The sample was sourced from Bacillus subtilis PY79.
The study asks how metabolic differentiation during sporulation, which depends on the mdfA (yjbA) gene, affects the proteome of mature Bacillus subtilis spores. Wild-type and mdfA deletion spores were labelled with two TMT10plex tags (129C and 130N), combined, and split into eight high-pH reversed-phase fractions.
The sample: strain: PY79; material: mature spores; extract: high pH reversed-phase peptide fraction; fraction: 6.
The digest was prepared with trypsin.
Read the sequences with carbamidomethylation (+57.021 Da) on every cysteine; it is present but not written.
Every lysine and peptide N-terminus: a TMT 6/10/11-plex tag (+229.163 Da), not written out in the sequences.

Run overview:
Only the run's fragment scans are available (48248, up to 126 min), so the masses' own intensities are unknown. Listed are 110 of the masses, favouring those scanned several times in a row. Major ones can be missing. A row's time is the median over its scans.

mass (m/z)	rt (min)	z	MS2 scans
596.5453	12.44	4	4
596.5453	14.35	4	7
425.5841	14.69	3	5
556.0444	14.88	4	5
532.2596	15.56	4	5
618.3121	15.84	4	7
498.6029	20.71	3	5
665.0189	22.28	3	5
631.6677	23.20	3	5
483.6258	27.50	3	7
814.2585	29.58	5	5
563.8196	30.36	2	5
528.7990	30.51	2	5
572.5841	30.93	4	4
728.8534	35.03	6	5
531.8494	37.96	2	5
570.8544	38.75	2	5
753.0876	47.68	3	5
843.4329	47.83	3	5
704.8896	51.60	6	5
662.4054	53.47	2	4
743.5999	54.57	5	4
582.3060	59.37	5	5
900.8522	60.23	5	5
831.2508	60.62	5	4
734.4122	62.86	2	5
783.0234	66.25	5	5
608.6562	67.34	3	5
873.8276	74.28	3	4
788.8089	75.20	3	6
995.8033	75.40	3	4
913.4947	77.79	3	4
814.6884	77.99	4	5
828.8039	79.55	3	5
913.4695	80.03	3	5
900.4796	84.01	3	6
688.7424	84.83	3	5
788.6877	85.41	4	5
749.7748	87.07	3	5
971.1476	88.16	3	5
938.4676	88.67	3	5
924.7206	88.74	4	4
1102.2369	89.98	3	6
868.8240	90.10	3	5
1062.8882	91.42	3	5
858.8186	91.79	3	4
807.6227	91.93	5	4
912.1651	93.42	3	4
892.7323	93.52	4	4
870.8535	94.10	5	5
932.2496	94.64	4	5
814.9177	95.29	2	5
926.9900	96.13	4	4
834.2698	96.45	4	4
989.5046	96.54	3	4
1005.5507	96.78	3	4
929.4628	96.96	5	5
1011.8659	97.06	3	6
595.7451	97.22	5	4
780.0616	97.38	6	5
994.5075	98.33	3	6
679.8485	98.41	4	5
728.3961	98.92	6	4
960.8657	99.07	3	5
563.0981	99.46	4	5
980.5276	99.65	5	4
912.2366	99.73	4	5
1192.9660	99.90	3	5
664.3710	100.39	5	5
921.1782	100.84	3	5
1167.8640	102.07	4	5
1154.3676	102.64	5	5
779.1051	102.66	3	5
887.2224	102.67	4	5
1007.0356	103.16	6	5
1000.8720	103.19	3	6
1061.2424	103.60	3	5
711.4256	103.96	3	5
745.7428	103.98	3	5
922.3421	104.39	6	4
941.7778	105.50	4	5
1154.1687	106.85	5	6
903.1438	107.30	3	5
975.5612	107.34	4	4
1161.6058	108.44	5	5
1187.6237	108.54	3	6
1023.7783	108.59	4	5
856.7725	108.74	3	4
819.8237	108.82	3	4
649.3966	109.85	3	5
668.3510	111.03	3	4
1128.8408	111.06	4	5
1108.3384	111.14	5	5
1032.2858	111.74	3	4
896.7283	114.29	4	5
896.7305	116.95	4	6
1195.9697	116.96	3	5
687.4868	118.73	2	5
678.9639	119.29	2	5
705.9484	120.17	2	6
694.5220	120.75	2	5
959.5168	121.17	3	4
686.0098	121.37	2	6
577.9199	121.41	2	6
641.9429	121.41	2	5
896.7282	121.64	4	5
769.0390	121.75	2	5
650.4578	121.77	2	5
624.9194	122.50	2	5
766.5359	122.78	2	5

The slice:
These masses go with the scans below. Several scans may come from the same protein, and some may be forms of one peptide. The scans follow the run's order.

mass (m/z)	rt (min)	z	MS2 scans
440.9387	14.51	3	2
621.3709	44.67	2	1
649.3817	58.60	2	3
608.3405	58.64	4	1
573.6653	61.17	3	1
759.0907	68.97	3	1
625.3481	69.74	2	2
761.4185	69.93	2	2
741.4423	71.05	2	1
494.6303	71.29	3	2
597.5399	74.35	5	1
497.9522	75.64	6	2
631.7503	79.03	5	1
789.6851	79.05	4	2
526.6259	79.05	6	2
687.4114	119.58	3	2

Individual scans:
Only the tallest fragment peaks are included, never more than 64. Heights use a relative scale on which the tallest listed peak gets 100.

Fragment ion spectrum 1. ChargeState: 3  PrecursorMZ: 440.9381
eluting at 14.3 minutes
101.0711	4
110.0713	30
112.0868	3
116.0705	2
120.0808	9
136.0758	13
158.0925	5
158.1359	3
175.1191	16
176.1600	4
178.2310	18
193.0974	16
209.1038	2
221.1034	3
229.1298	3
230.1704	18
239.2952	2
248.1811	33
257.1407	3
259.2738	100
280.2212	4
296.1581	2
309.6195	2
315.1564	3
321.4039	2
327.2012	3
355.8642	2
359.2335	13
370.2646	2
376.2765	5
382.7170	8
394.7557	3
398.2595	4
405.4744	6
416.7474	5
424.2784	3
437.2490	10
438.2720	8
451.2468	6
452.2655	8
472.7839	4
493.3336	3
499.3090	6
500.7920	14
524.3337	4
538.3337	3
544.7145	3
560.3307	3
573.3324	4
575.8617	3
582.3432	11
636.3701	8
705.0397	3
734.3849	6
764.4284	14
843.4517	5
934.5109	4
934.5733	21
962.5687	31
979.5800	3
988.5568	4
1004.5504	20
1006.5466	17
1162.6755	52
Candidates:
1) KSNSSIAR	0.90
Protein: Putative acyl--CoA ligase YdaB (ydaB, P96575)
Peak assignments:
Imm-R-NH3: 112.0868
y1-NH3: 158.0925
y1: 175.1191
y2-NH3: 229.1298
whole tag: 230.1704
b3++: 394.7557
b4++: 438.2720
b5-H2O++: 472.7839
b6++: 538.3337
y7: 734.3849
a5: 934.5733
b5: 962.5687

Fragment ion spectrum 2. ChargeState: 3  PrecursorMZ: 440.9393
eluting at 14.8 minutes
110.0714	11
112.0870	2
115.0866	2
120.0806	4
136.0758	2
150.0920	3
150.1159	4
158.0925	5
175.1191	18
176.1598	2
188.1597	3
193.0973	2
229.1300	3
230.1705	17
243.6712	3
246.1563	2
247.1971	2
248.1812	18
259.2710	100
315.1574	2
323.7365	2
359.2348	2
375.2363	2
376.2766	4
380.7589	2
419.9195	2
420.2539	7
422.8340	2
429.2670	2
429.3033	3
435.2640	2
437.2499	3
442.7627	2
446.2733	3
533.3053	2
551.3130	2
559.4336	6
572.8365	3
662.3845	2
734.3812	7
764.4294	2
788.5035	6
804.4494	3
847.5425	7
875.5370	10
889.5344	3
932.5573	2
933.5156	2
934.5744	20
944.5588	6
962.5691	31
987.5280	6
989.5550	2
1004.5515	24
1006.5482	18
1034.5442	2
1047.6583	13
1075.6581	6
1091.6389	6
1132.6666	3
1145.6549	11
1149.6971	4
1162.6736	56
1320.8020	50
The same precursor as scan 1. Shared peaks include that scan's b5, y1 and y7.
Candidates:
1) KSNSSIAR	0.99
Protein: Putative acyl--CoA ligase YdaB (ydaB, P96575)
Peak assignments:
Imm-R-NH3: 112.0870
y1-NH3: 158.0925
y1: 175.1191
y2-NH3: 229.1300
whole tag: 230.1705
y2: 246.1563
b4-H2O++: 429.2670
prec-NH3+++: 435.2640
y4: 446.2733
y5: 533.3053
a1: 559.4336
y7: 734.3812
b3: 788.5035
a4: 847.5425
b4: 875.5370
a5: 934.5744
b5-H2O: 944.5588
b5: 962.5691
a6: 1047.6583
b6: 1075.6581
prec: 1320.8020

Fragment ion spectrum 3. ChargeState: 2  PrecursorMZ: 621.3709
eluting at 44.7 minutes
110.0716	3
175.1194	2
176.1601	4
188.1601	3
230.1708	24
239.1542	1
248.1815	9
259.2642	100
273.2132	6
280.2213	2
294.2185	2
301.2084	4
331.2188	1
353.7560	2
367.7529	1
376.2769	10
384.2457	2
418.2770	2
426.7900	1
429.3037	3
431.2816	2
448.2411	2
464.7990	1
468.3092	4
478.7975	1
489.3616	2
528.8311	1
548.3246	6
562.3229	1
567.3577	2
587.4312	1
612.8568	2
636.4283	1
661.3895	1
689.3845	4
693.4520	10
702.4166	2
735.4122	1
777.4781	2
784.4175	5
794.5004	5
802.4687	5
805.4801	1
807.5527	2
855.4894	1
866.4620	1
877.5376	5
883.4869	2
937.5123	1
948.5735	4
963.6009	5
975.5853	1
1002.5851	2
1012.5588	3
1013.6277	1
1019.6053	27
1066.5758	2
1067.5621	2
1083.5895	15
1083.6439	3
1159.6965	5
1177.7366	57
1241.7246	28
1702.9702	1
Candidates:
1) AM(ox)TGFIK	0.90
Protein: Putative transport protein YtvI (ytvI, O34991)
Peak assignments:
whole tag: 230.1708
a1: 273.2132
b1: 301.2084
y1: 376.2769
b2-CH4SO: 384.2457
b2: 448.2411
y2: 489.3616
prec-NH3++: 612.8568
y3: 636.4283
b5-CH4SO: 689.3845
y4: 693.4520
y5-NH3: 777.4781
y5: 794.5004
b6-CH4SO: 802.4687
b6: 866.4620
y6-CH4SO: 877.5376

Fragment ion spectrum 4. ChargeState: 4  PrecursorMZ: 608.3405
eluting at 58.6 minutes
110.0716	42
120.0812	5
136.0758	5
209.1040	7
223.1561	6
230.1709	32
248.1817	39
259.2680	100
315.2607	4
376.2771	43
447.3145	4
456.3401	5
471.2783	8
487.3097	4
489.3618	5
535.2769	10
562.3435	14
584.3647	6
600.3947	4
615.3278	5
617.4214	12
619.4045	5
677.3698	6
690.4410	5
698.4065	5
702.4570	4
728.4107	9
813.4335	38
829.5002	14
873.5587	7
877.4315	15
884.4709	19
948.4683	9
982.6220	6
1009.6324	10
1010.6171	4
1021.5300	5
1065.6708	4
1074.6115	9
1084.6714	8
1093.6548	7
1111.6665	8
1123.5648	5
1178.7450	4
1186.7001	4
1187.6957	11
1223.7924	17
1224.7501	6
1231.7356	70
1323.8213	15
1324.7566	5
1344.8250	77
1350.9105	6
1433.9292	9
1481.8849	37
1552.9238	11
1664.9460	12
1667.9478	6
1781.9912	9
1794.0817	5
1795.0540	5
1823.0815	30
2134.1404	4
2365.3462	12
Candidates: unassigned

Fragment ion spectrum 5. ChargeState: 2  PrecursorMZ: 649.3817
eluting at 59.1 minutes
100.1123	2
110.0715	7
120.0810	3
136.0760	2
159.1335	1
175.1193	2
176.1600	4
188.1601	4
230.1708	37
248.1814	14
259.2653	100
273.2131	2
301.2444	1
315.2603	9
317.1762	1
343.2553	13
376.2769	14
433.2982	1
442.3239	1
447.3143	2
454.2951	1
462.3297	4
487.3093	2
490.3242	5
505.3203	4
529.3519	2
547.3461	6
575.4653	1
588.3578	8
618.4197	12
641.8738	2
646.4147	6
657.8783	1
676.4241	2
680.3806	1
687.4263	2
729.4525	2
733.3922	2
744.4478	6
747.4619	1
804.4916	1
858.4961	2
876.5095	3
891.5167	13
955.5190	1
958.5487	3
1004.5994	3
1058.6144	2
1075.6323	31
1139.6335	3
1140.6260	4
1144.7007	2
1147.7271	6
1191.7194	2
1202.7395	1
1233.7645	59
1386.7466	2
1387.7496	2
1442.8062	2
Candidates:
1) LFGVM(ox)EK	0.99
Protein: Osmoregulated proline transporter OpuE (opuE, O06493)
Peak assignments:
Imm-F: 120.0810
whole tag: 230.1708
a1: 315.2603
b1: 343.2553
y1: 376.2769
a2: 462.3297
y2-H2O: 487.3093
b2: 490.3242
y2: 505.3203
b3: 547.3461
y3-CH4SO: 588.3578
a4: 618.4197
b4: 646.4147
y4-CH4SO: 687.4263
b5-CH4SO: 729.4525
y5-CH4SO: 744.4478
b6-CH4SO: 858.4961
y6-CH4SO: 891.5167
y6: 955.5190

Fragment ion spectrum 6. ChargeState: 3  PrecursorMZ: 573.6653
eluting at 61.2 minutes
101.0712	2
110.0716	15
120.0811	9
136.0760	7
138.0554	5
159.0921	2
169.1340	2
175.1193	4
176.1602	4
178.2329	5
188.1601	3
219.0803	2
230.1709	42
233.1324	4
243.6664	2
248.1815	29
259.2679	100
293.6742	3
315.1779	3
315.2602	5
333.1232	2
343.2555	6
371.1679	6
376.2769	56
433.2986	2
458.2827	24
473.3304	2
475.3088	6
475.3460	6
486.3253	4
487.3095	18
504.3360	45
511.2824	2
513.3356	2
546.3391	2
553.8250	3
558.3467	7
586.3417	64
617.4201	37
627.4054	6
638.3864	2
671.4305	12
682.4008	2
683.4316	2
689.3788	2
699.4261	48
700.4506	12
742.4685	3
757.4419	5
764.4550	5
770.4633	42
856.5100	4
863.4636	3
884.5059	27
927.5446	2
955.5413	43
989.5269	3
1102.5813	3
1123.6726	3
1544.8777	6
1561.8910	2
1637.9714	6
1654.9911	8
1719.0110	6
Candidates:
1) IN(deam)QLANAM(ox)LQK	0.99
Protein: Putative acyl--CoA ligase YdaB (ydaB, P96575)
Peak assignments:
Imm-Q: 101.0712
internal AM(ox): 219.0803
whole tag: 230.1709
a1: 315.2602
internal NAM(ox): 333.1232
b1: 343.2555
y1: 376.2769
b2: 458.2827
y2-H2O: 486.3253
y2-NH3: 487.3095
y2: 504.3360
a3: 558.3467
b3: 586.3417
y3: 617.4201
a4: 671.4305
b4-NH3: 682.4008
b4: 699.4261
a5: 742.4685
y4: 764.4550
b5: 770.4633
a6: 856.5100
b6: 884.5059
a7: 927.5446
b7: 955.5413
b8: 1102.5813

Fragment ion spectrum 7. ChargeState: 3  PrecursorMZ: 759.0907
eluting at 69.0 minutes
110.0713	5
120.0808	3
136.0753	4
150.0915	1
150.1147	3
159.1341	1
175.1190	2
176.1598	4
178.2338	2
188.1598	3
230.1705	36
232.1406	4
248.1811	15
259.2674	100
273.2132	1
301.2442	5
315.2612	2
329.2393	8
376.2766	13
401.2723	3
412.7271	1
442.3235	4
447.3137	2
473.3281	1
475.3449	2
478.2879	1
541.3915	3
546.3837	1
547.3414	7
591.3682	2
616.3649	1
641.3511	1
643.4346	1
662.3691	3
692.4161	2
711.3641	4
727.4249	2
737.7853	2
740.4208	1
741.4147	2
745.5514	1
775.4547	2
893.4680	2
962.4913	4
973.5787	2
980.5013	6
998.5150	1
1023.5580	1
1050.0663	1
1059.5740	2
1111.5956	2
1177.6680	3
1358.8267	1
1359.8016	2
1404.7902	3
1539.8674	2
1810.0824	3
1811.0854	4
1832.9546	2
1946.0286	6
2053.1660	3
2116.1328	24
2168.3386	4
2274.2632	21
Candidates:
1) HQTDLSSLVILM(ox)TGGTK	0.90
Protein: Putative acyl--CoA ligase YdaB (ydaB, P96575)
Peak assignments:
Imm-H: 110.0713
whole tag: 230.1705
y1: 376.2766
b5++: 412.7271
y4: 591.3682
y5: 692.4161
b4: 711.3641
y6-CH4SO: 775.4547
b6-H2O: 893.4680
b7-H2O: 980.5013
b7: 998.5150
b8: 1111.5956

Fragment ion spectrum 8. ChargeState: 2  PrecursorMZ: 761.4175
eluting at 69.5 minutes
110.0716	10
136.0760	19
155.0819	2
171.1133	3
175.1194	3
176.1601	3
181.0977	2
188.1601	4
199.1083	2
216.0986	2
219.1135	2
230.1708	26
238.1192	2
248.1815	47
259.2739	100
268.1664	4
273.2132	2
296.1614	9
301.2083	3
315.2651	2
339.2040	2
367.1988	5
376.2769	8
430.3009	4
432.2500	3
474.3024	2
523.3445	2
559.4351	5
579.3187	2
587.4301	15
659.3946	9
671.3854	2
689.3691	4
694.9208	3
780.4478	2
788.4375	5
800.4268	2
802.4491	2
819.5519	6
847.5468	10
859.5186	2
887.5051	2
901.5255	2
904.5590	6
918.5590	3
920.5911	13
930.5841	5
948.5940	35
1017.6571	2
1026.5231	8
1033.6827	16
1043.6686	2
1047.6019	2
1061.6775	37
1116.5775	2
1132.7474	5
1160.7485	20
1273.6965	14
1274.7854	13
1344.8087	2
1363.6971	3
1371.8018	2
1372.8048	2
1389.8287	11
Candidates:
1) AMFYGAEFK	0.90
Protein: Putative acyl--CoA ligase YdaB (ydaB, P96575)
Peak assignments:
Imm-Y: 136.0760
whole tag: 230.1708
a1: 273.2132
b1: 301.2083
y1: 376.2769
b2: 432.2500
y2: 523.3445
b3: 579.3187
y5: 780.4478

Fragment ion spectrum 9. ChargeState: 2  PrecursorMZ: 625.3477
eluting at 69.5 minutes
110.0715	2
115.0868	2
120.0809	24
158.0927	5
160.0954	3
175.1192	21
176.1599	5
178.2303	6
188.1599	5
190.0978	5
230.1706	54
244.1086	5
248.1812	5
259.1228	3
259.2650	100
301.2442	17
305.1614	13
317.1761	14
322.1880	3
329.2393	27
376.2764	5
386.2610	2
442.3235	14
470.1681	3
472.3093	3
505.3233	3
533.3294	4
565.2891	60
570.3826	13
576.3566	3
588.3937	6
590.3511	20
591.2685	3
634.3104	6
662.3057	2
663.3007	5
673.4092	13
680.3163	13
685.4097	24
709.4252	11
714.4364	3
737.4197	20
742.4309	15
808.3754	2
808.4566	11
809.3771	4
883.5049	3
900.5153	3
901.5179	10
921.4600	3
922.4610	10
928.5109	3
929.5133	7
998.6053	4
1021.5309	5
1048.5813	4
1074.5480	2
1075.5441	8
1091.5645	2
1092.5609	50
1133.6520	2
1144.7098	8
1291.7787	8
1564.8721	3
Candidates:
1) VLQN(deam)GWFR	0.99
Protein: Putative acyl--CoA ligase YdaB (ydaB, P96575)
Peak assignments:
Imm-F: 120.0809
y1-NH3: 158.0927
y1: 175.1192
whole tag: 230.1706
a1: 301.2442
y2-NH3: 305.1614
y2: 322.1880
b1: 329.2393
b2: 442.3235
y4: 565.2891
b3: 570.3826
y5: 680.3163
b4: 685.4097
a5: 714.4364
b5: 742.4309
y6: 808.3754
a6: 900.5153
y7: 921.4600
b6: 928.5109

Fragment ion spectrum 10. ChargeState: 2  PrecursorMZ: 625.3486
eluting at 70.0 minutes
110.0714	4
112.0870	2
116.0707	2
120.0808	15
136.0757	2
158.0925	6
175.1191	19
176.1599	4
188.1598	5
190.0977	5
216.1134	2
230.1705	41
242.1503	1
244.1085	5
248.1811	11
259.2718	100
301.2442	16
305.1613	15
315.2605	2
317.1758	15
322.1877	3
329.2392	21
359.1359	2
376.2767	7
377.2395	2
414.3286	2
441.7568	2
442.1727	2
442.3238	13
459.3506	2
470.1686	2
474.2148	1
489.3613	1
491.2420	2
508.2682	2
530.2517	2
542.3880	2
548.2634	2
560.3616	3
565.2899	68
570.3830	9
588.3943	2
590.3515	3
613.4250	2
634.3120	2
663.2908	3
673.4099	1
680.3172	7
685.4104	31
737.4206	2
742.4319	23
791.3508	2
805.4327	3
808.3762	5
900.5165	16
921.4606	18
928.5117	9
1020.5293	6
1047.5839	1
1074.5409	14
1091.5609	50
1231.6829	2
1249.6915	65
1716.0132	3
The same precursor as scan 9. The peaks in common include that scan's b5, b6, y1, y2, y4, y5, y6 and y7.
Candidates:
1) VLQN(deam)GWFR	0.99
Protein: Putative acyl--CoA ligase YdaB (ydaB, P96575)
Peak assignments:
Imm-R-NH3: 112.0870
Imm-F: 120.0808
y1-NH3: 158.0925
y1: 175.1191
internal GW-CO: 216.1134
whole tag: 230.1705
internal LQ: 242.1503
internal GW: 244.1085
a1: 301.2442
y2-NH3: 305.1613
y2: 322.1877
b1: 329.2392
internal N(deam)GW: 359.1359
a2: 414.3286
b2: 442.3238
y3-NH3: 491.2420
y3: 508.2682
a3: 542.3880
y4-NH3: 548.2634
y4: 565.2899
b3: 570.3830
y5-NH3: 663.2908
y5: 680.3172
b4: 685.4104
b5: 742.4319
y6-NH3: 791.3508
y6: 808.3762
a6: 900.5165
y7: 921.4606
b6: 928.5117
prec: 1249.6915

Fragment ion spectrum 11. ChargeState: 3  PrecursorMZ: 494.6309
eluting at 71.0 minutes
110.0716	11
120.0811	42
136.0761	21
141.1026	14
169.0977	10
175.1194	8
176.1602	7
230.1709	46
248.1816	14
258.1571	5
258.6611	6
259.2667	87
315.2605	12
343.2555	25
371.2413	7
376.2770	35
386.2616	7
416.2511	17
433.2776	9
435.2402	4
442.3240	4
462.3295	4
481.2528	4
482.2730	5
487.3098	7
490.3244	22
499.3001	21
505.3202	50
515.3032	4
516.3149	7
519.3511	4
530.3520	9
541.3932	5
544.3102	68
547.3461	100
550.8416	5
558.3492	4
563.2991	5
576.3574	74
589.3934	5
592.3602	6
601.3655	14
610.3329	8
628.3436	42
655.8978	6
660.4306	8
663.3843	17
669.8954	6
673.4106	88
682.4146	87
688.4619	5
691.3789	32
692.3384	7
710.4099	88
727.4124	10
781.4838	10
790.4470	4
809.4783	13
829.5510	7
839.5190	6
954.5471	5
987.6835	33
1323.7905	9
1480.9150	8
Candidates:
1) LFGYVPAEK	0.99
Protein: Probable metallo-hydrolase YhfI (yhfI, O07607)
Peak assignments:
Imm-F: 120.0811
Imm-Y: 136.0761
internal PA-CO: 141.1026
internal PA: 169.0977
whole tag: 230.1709
a1: 315.2605
b1: 343.2555
y1: 376.2770
a2: 462.3295
y2-H2O: 487.3098
b2: 490.3244
y2: 505.3202
a3: 519.3511
b3: 547.3461
y3-H2O: 558.3492
y3: 576.3574
y4: 673.4106
a4: 682.4146
b4: 710.4099
a5: 781.4838
b5: 809.4783
Probably mixed in: WQFVEQIM(ox)R, charge 3, m/z 494.60; its peaks: y1 175.1194, y3 435.2402, b2 544.3102, y4 563.2991, b3 691.3789, y5 692.3384, b4 790.4470

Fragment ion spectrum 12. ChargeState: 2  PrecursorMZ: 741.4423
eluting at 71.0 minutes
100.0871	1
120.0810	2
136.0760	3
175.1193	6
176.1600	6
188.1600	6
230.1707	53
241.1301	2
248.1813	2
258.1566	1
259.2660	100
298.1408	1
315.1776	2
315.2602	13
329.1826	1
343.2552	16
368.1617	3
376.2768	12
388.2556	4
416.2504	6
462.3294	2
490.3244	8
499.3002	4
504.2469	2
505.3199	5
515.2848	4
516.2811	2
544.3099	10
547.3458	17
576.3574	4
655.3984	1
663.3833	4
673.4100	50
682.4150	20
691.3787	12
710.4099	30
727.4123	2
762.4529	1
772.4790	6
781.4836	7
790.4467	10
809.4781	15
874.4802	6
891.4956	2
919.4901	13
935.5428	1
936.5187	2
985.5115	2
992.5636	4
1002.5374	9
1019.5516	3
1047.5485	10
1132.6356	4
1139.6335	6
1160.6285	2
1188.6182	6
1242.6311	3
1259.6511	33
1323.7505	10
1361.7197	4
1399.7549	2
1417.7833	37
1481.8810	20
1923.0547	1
Same neutral mass as scan 11, in a different charge state and at about the same time. Recurring here: scan 11's b2, b3, b4, b5, y1, y2, y3 and y4.
Candidates:
1) LFGYVPAEK	0.99
Protein: Probable metallo-hydrolase YhfI (yhfI, O07607)
Peak assignments:
Imm-F: 120.0810
Imm-Y: 136.0760
whole tag: 230.1707
internal PAE: 298.1408
a1: 315.2602
b1: 343.2552
internal FGY: 368.1617
y1: 376.2768
a2: 462.3294
b2: 490.3244
y2: 505.3199
b3: 547.3458
y3: 576.3574
y4-H2O: 655.3984
y4: 673.4100
a4: 682.4150
b4: 710.4099
y5: 772.4790
a5: 781.4836
b5: 809.4781
y6: 935.5428
y7: 992.5636
y8: 1139.6335
prec: 1481.8810
Probably mixed in: WQFVEQIM(ox)R, charge 2, m/z 741.39; its peaks: y1 175.1193, b2 544.3099, b3 691.3787, b4 790.4467, b5 919.4901, b6 1047.5485, b7 1160.6285

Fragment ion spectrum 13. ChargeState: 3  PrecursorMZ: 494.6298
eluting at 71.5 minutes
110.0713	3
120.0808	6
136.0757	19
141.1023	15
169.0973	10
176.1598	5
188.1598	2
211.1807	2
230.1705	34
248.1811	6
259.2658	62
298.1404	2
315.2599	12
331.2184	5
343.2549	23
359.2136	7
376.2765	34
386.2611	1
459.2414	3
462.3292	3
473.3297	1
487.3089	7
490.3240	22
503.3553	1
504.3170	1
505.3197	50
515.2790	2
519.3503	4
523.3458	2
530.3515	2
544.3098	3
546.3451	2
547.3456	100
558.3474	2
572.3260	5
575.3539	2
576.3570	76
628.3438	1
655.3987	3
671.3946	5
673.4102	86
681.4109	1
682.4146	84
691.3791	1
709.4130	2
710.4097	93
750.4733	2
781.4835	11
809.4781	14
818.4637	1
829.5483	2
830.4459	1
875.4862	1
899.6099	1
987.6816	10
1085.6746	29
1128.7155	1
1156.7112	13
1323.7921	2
Same neutral mass as scan 12, at another charge. Recurring here: that scan's b2, b3, b4, b5, y1, y2, y3 and y4.
Candidates:
1) LFGYVPAEK	0.99
Protein: Probable metallo-hydrolase YhfI (yhfI, O07607)
Peak assignments:
Imm-F: 120.0808
Imm-Y: 136.0757
internal PA-CO: 141.1023
internal PA: 169.0973
whole tag: 230.1705
internal PAE: 298.1404
a1: 315.2599
b1: 343.2549
y1: 376.2765
a2: 462.3292
y2-H2O: 487.3089
b2: 490.3240
y2: 505.3197
a3: 519.3503
b3: 547.3456
y3-H2O: 558.3474
y3: 576.3570
y4-H2O: 655.3987
y4: 673.4102
a4: 682.4146
b4: 710.4097
a5: 781.4835
b5: 809.4781

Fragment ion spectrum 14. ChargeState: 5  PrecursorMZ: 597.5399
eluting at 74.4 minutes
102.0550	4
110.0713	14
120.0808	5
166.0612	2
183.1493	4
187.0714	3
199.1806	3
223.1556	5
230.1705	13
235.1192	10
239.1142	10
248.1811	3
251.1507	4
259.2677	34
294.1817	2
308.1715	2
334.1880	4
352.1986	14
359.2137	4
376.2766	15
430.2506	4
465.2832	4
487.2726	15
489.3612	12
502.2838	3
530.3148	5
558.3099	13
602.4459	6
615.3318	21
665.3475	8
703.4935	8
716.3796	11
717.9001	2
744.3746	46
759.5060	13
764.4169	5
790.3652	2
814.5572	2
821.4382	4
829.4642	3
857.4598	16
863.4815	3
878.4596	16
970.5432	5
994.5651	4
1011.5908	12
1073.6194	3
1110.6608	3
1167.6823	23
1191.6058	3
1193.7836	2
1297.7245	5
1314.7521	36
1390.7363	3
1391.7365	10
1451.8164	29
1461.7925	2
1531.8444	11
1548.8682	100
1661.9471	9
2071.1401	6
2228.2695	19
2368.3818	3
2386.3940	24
Candidates:
1) EAGAGELLLTHLPHFGVHDNLRK as its M+1 isotope	0.98
Protein: Probable metallo-hydrolase YhfI (yhfI, O07607)
Peak assignments:
Imm-E: 102.0550
Imm-H: 110.0713
Imm-F: 120.0808
internal GE: 187.0714
internal HL-CO: 223.1556
whole tag: 230.1705
internal PH: 235.1192
internal TH: 239.1142
internal HL: 251.1507
internal LTH-H2O: 334.1880
internal LTH: 352.1986
b1: 359.2137
y1: 376.2766
b2: 430.2506
internal LLTH: 465.2832
b3: 487.2726
a4: 530.3148
b4: 558.3099
b5: 615.3318
a6: 716.3796
b6: 744.3746
y4: 759.5060
a7: 829.4642
b7: 857.4598
b8: 970.5432
y6-NH3: 994.5651
y6: 1011.5908
y7: 1110.6608
y8: 1167.6823
y9-NH3: 1297.7245
y9: 1314.7521
y10: 1451.8164
y11: 1548.8682
y12: 1661.9471

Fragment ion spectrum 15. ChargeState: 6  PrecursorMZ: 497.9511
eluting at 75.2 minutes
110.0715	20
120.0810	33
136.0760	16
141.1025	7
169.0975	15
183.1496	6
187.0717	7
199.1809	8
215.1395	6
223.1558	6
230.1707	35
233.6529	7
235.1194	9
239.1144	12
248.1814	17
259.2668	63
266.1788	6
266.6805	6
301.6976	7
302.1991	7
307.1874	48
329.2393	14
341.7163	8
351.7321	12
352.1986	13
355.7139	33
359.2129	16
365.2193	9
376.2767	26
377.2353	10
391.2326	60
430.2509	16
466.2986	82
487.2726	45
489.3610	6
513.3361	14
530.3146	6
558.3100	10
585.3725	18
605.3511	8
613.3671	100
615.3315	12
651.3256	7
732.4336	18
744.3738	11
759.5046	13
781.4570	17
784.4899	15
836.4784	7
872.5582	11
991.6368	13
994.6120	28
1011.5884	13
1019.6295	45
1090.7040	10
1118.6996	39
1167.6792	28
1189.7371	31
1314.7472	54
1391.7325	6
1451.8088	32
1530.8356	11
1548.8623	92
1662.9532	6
Candidates:
1) EAGAGELLLTHLPHFGVHDNLRK	0.99
Protein: Probable metallo-hydrolase YhfI (yhfI, O07607)
Peak assignments:
Imm-H: 110.0715
Imm-F: 120.0810
whole tag: 230.1707
internal LTH: 352.1986
b1: 359.2129
y1: 376.2767
b2: 430.2509
b3: 487.2726
a4: 530.3146
b4: 558.3100
b5: 615.3315
b6: 744.3738
y4: 759.5046
y6: 1011.5884
y8: 1167.6792
y9: 1314.7472
y10: 1451.8088
y11: 1548.8623

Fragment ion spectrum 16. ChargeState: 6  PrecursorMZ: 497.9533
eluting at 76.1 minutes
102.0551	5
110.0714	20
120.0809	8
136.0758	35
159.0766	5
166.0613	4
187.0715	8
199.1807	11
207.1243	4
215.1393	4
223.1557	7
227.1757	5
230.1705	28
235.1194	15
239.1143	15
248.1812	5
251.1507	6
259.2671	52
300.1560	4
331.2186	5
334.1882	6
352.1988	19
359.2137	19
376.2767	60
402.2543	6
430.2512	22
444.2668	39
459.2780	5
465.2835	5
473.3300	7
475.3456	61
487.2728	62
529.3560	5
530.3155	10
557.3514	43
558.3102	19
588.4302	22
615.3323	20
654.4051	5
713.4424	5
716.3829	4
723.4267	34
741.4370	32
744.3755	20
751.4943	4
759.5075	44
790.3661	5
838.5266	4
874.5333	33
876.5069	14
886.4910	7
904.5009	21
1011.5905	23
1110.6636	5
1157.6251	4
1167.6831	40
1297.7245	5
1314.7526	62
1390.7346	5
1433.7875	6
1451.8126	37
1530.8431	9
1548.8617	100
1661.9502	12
Same precursor as scan 15. Recurring here: scan 15's b6, y1, y4, y6, y8, y9, y10 and y11.
Candidates:
1) EAGAGELLLTHLPHFGVHDNLRK	0.90
Protein: Probable metallo-hydrolase YhfI (yhfI, O07607)
Peak assignments:
Imm-E: 102.0551
Imm-H: 110.0714
Imm-F: 120.0809
internal GE-CO: 159.0766
internal GE: 187.0715
internal LL-CO: 199.1807
internal PH-CO: 207.1243
internal LT: 215.1393
internal HL-CO: 223.1557
internal LL: 227.1757
whole tag: 230.1705
internal PH: 235.1194
internal TH: 239.1143
internal HL: 251.1507
internal GEL: 300.1560
a1: 331.2186
internal LTH-H2O: 334.1882
internal LTH: 352.1988
b1: 359.2137
y1: 376.2767
a2: 402.2543
b2: 430.2512
a3: 459.2780
internal LLTH: 465.2835
b3: 487.2728
a4: 530.3155
b4: 558.3102
b5: 615.3323
a6: 716.3829
b6: 744.3755
y4: 759.5075
y5: 874.5333
y6: 1011.5905
y7: 1110.6636
y8: 1167.6831
y9-NH3: 1297.7245
y9: 1314.7526
y10: 1451.8126
y11-H2O: 1530.8431
y11: 1548.8617
y12: 1661.9502

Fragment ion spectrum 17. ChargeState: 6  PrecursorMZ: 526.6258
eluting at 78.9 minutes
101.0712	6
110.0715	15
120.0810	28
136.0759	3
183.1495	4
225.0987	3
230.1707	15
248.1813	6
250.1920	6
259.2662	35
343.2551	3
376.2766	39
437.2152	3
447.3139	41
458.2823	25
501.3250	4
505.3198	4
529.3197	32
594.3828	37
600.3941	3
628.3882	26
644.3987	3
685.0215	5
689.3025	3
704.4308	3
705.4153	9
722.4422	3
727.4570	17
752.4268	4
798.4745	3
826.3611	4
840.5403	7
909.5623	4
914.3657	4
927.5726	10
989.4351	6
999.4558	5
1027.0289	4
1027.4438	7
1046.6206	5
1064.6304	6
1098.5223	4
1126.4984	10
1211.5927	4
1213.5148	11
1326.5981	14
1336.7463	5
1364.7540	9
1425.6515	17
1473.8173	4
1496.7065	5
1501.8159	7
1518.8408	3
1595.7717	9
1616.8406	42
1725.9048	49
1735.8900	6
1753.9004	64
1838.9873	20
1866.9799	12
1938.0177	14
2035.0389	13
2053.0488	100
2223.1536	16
Candidates:
1) LDAVVLSHYHHDHIADIGPLQFAK	0.99
Protein: Probable metallo-hydrolase YhfI (yhfI, O07607)
Peak assignments:
Imm-Q: 101.0712
Imm-H: 110.0715
Imm-F: 120.0810
Imm-Y: 136.0759
internal SH: 225.0987
whole tag: 230.1707
b1: 343.2551
y1: 376.2766
internal DHIA: 437.2152
y2: 447.3139
b2: 458.2823
a3: 501.3250
b3: 529.3197
y3: 594.3828
a4: 600.3941
b4: 628.3882
b16+++: 685.0215
y4-H2O: 704.4308
y4-NH3: 705.4153
y4: 722.4422
b5: 727.4570
b6: 840.5403
b7-H2O: 909.5623
b7: 927.5726
b16++: 1027.0289
b8-H2O: 1046.6206
b8: 1064.6304
b10: 1364.7540
a11: 1473.8173
b11: 1501.8159
b12: 1616.8406
a13: 1725.9048
b13-H2O: 1735.8900
b13: 1753.9004
a14: 1838.9873
b14: 1866.9799
b15: 1938.0177
b16-H2O: 2035.0389
b16: 2053.0488
b18: 2223.1536

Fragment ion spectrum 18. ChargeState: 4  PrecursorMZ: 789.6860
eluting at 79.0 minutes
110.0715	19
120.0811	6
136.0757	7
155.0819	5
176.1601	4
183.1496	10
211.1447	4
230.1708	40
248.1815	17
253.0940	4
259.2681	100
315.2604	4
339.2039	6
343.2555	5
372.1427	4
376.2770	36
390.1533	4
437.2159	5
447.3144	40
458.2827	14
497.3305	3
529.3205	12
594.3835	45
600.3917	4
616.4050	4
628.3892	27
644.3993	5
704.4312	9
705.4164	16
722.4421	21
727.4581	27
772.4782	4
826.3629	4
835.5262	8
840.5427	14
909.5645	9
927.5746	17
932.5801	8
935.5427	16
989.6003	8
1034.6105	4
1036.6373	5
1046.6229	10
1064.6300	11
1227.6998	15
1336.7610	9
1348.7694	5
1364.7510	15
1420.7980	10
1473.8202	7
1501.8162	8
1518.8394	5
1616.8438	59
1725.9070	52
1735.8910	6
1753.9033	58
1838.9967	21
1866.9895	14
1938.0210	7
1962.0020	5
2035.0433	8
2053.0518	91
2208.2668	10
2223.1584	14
Candidates:
1) LDAVVLSHYHHDHIADIGPLQFAK as its M+1 isotope	0.99
Protein: Probable metallo-hydrolase YhfI (yhfI, O07607)
Peak assignments:
Imm-H: 110.0715
Imm-F: 120.0811
Imm-Y: 136.0757
internal GP: 155.0819
internal PL-CO: 183.1496
internal PL: 211.1447
whole tag: 230.1708
internal HD: 253.0940
a1: 315.2604
internal PLQ: 339.2039
b1: 343.2555
y1: 376.2770
internal HHD: 390.1533
internal DHIA: 437.2159
y2: 447.3144
b2: 458.2827
b3: 529.3205
y3: 594.3835
a4: 600.3917
b4: 628.3892
y4-H2O: 704.4312
y4-NH3: 705.4164
y4: 722.4421
b5: 727.4581
y5: 835.5262
b6: 840.5427
b7-H2O: 909.5645
b7: 927.5746
y6: 932.5801
y7: 989.6003
a8: 1036.6373
b8-H2O: 1046.6229
b8: 1064.6300
b9: 1227.6998
a10: 1336.7610
b10: 1364.7510
a11: 1473.8202
b11: 1501.8162
b12: 1616.8438
a13: 1725.9070
b13-H2O: 1735.8910
b13: 1753.9033
a14: 1838.9967
b14: 1866.9895
b15: 1938.0210
b16-H2O: 2035.0433
b16: 2053.0518
b18: 2223.1584

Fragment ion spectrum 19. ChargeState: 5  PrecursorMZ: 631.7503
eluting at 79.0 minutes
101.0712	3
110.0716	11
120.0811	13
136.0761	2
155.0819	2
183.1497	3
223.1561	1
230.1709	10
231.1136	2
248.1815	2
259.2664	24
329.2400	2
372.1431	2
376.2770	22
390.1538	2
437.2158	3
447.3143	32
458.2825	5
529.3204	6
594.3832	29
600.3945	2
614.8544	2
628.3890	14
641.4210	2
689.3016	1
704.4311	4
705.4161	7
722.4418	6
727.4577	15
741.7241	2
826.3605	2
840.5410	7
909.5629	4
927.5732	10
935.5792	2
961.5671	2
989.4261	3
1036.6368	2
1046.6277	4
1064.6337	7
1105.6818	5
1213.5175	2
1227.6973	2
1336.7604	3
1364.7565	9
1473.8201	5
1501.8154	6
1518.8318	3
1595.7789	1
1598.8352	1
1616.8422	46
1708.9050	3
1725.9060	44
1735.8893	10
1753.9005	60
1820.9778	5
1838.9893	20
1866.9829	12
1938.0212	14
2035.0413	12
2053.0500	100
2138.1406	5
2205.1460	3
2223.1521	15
Same neutral mass as scan 17, in a different charge state and at about the same time. Recurring here: scan 17's b14, b15, b16, b18, y1, y2, y3 and y4.
Candidates:
1) LDAVVLSHYHHDHIADIGPLQFAK	0.99
Protein: Probable metallo-hydrolase YhfI (yhfI, O07607)
Peak assignments:
Imm-Q: 101.0712
Imm-H: 110.0716
Imm-F: 120.0811
Imm-Y: 136.0761
internal GP: 155.0819
whole tag: 230.1709
y1: 376.2770
internal HHD: 390.1538
internal DHIA: 437.2158
y2: 447.3143
b2: 458.2825
b3: 529.3204
y3: 594.3832
a4: 600.3945
b4: 628.3890
y4-H2O: 704.4311
y4-NH3: 705.4161
y4: 722.4418
b5: 727.4577
b18+++: 741.7241
b6: 840.5410
b7-H2O: 909.5629
b7: 927.5732
a8: 1036.6368
b8-H2O: 1046.6277
b8: 1064.6337
b9: 1227.6973
a10: 1336.7604
b10: 1364.7565
a11: 1473.8201
b11: 1501.8154
b12-H2O: 1598.8352
b12: 1616.8422
a13: 1725.9060
b13-H2O: 1735.8893
b13: 1753.9005
a14: 1838.9893
b14: 1866.9829
b15: 1938.0212
b16-H2O: 2035.0413
b16: 2053.0500
b18-H2O: 2205.1460
b18: 2223.1521

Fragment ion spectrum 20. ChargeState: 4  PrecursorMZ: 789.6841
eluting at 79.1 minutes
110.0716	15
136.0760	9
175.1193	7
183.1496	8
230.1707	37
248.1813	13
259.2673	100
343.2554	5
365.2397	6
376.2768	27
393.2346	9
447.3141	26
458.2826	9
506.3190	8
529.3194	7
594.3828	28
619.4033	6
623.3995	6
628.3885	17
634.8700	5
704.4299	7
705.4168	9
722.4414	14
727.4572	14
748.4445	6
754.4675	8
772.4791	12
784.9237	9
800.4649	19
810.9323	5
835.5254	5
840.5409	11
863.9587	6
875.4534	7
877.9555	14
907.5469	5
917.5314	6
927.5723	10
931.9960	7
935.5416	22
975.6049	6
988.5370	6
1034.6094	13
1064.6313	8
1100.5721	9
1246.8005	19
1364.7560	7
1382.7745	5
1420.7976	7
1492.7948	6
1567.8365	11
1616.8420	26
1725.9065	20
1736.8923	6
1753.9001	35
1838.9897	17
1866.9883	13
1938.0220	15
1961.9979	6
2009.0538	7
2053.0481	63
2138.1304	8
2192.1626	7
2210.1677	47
Candidates:
1) LDAVVLSHYHHDHIADIGPLQFAK as its M+1 isotope	0.99
Protein: Probable metallo-hydrolase YhfI (yhfI, O07607)
Peak assignments:
Imm-H: 110.0716
Imm-Y: 136.0760
whole tag: 230.1707
b1: 343.2554
y1: 376.2768
y2: 447.3141
b2: 458.2826
b3: 529.3194
y3: 594.3828
b4: 628.3885
y4-H2O: 704.4299
y4-NH3: 705.4168
y4: 722.4414
b5: 727.4572
y5: 835.5254
b6: 840.5409
b7: 927.5723
b8: 1064.6313
b10: 1364.7560
b12: 1616.8420
a13: 1725.9065
b13: 1753.9001
a14: 1838.9897
b14: 1866.9883
b15: 1938.0220
b16: 2053.0481
y17-H2O: 2210.1677

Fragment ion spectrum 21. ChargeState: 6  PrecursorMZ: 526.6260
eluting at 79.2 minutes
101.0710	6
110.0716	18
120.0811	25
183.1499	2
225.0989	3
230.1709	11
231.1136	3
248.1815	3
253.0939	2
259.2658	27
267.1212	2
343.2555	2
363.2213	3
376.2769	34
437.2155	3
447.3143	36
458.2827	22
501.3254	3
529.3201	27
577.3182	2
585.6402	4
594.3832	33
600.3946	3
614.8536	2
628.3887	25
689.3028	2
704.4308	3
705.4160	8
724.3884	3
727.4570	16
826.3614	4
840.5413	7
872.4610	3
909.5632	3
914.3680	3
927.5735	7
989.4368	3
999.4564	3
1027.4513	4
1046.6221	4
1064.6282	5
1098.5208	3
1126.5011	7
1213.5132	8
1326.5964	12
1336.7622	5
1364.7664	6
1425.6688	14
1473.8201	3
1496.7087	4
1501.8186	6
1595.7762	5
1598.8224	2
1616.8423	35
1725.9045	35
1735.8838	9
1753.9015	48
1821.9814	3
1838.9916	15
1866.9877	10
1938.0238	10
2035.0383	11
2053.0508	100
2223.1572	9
The same precursor as scan 17 and at about the same time. Shared peaks include scan 17's b13, b14, b15, b16, b18, y1, y2 and y3.
Candidates:
1) LDAVVLSHYHHDHIADIGPLQFAK	0.99
Protein: Probable metallo-hydrolase YhfI (yhfI, O07607)
Peak assignments:
Imm-Q: 101.0710
Imm-H: 110.0716
Imm-F: 120.0811
internal SH: 225.0989
whole tag: 230.1709
internal HD: 253.0939
b1: 343.2555
y1: 376.2769
internal DHIA: 437.2155
y2: 447.3143
b2: 458.2827
a3: 501.3254
b3: 529.3201
y3: 594.3832
a4: 600.3946
b4: 628.3887
y4-H2O: 704.4308
y4-NH3: 705.4160
b5: 727.4570
b6: 840.5413
b7-H2O: 909.5632
b7: 927.5735
b8-H2O: 1046.6221
b8: 1064.6282
a10: 1336.7622
b10: 1364.7664
a11: 1473.8201
b11: 1501.8186
b12-H2O: 1598.8224
b12: 1616.8423
a13: 1725.9045
b13-H2O: 1735.8838
b13: 1753.9015
a14: 1838.9916
b14: 1866.9877
b15: 1938.0238
b16-H2O: 2035.0383
b16: 2053.0508
b18: 2223.1572

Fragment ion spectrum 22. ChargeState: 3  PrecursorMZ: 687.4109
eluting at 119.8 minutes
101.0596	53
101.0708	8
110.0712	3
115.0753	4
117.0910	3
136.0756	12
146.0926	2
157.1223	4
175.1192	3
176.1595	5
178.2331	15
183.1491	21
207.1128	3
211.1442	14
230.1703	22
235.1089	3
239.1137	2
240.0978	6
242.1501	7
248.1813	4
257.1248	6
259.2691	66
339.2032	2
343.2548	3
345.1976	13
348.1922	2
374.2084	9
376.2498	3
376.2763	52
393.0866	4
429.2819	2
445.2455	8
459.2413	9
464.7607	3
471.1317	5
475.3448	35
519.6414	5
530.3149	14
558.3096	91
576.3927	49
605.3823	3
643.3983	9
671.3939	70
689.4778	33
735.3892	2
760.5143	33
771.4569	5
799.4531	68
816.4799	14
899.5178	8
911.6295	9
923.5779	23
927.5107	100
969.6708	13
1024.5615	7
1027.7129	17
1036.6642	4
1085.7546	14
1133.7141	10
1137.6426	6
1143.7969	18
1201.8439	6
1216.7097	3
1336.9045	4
Candidates: unassigned

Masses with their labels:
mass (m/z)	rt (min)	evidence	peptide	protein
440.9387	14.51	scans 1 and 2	KSNSSIAR	ydaB
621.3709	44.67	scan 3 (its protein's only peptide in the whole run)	AM(ox)TGFIK	ytvI (rests on one peptide)
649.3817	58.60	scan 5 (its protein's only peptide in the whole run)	LFGVM(ox)EK	opuE (rests on one peptide)
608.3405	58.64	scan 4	unknown	-
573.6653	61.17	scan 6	IN(deam)QLANAM(ox)LQK	ydaB
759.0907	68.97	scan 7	HQTDLSSLVILM(ox)TGGTK	ydaB
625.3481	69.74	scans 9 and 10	VLQN(deam)GWFR	ydaB
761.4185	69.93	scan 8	AMFYGAEFK	ydaB
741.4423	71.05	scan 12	LFGYVPAEK	yhfI
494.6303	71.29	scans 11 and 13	LFGYVPAEK	yhfI
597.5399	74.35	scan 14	EAGAGELLLTHLPHFGVHDNLRK as its M+1 isotope	yhfI
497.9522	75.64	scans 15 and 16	EAGAGELLLTHLPHFGVHDNLRK	yhfI
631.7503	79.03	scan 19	LDAVVLSHYHHDHIADIGPLQFAK	yhfI
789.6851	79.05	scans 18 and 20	LDAVVLSHYHHDHIADIGPLQFAK as its M+1 isotope	yhfI
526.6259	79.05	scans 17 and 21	LDAVVLSHYHHDHIADIGPLQFAK	yhfI
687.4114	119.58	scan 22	unknown	-

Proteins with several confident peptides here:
- Scans 1, 2, 6, 7, 8, 9 and 10: 5 peptides of Putative acyl--CoA ligase YdaB (ydaB, P96575). These scans cover residues 37-47, 102-110, 189-196, 267-283 and 375-382 of its 503 residues.
- Scans 11, 12, 13, 14, 15, 16, 17, 18, 19, 20 and 21: 3 peptides of Probable metallo-hydrolase YhfI (yhfI, O07607). These scans cover residues 43-75 and 201-223 of its 244 residues.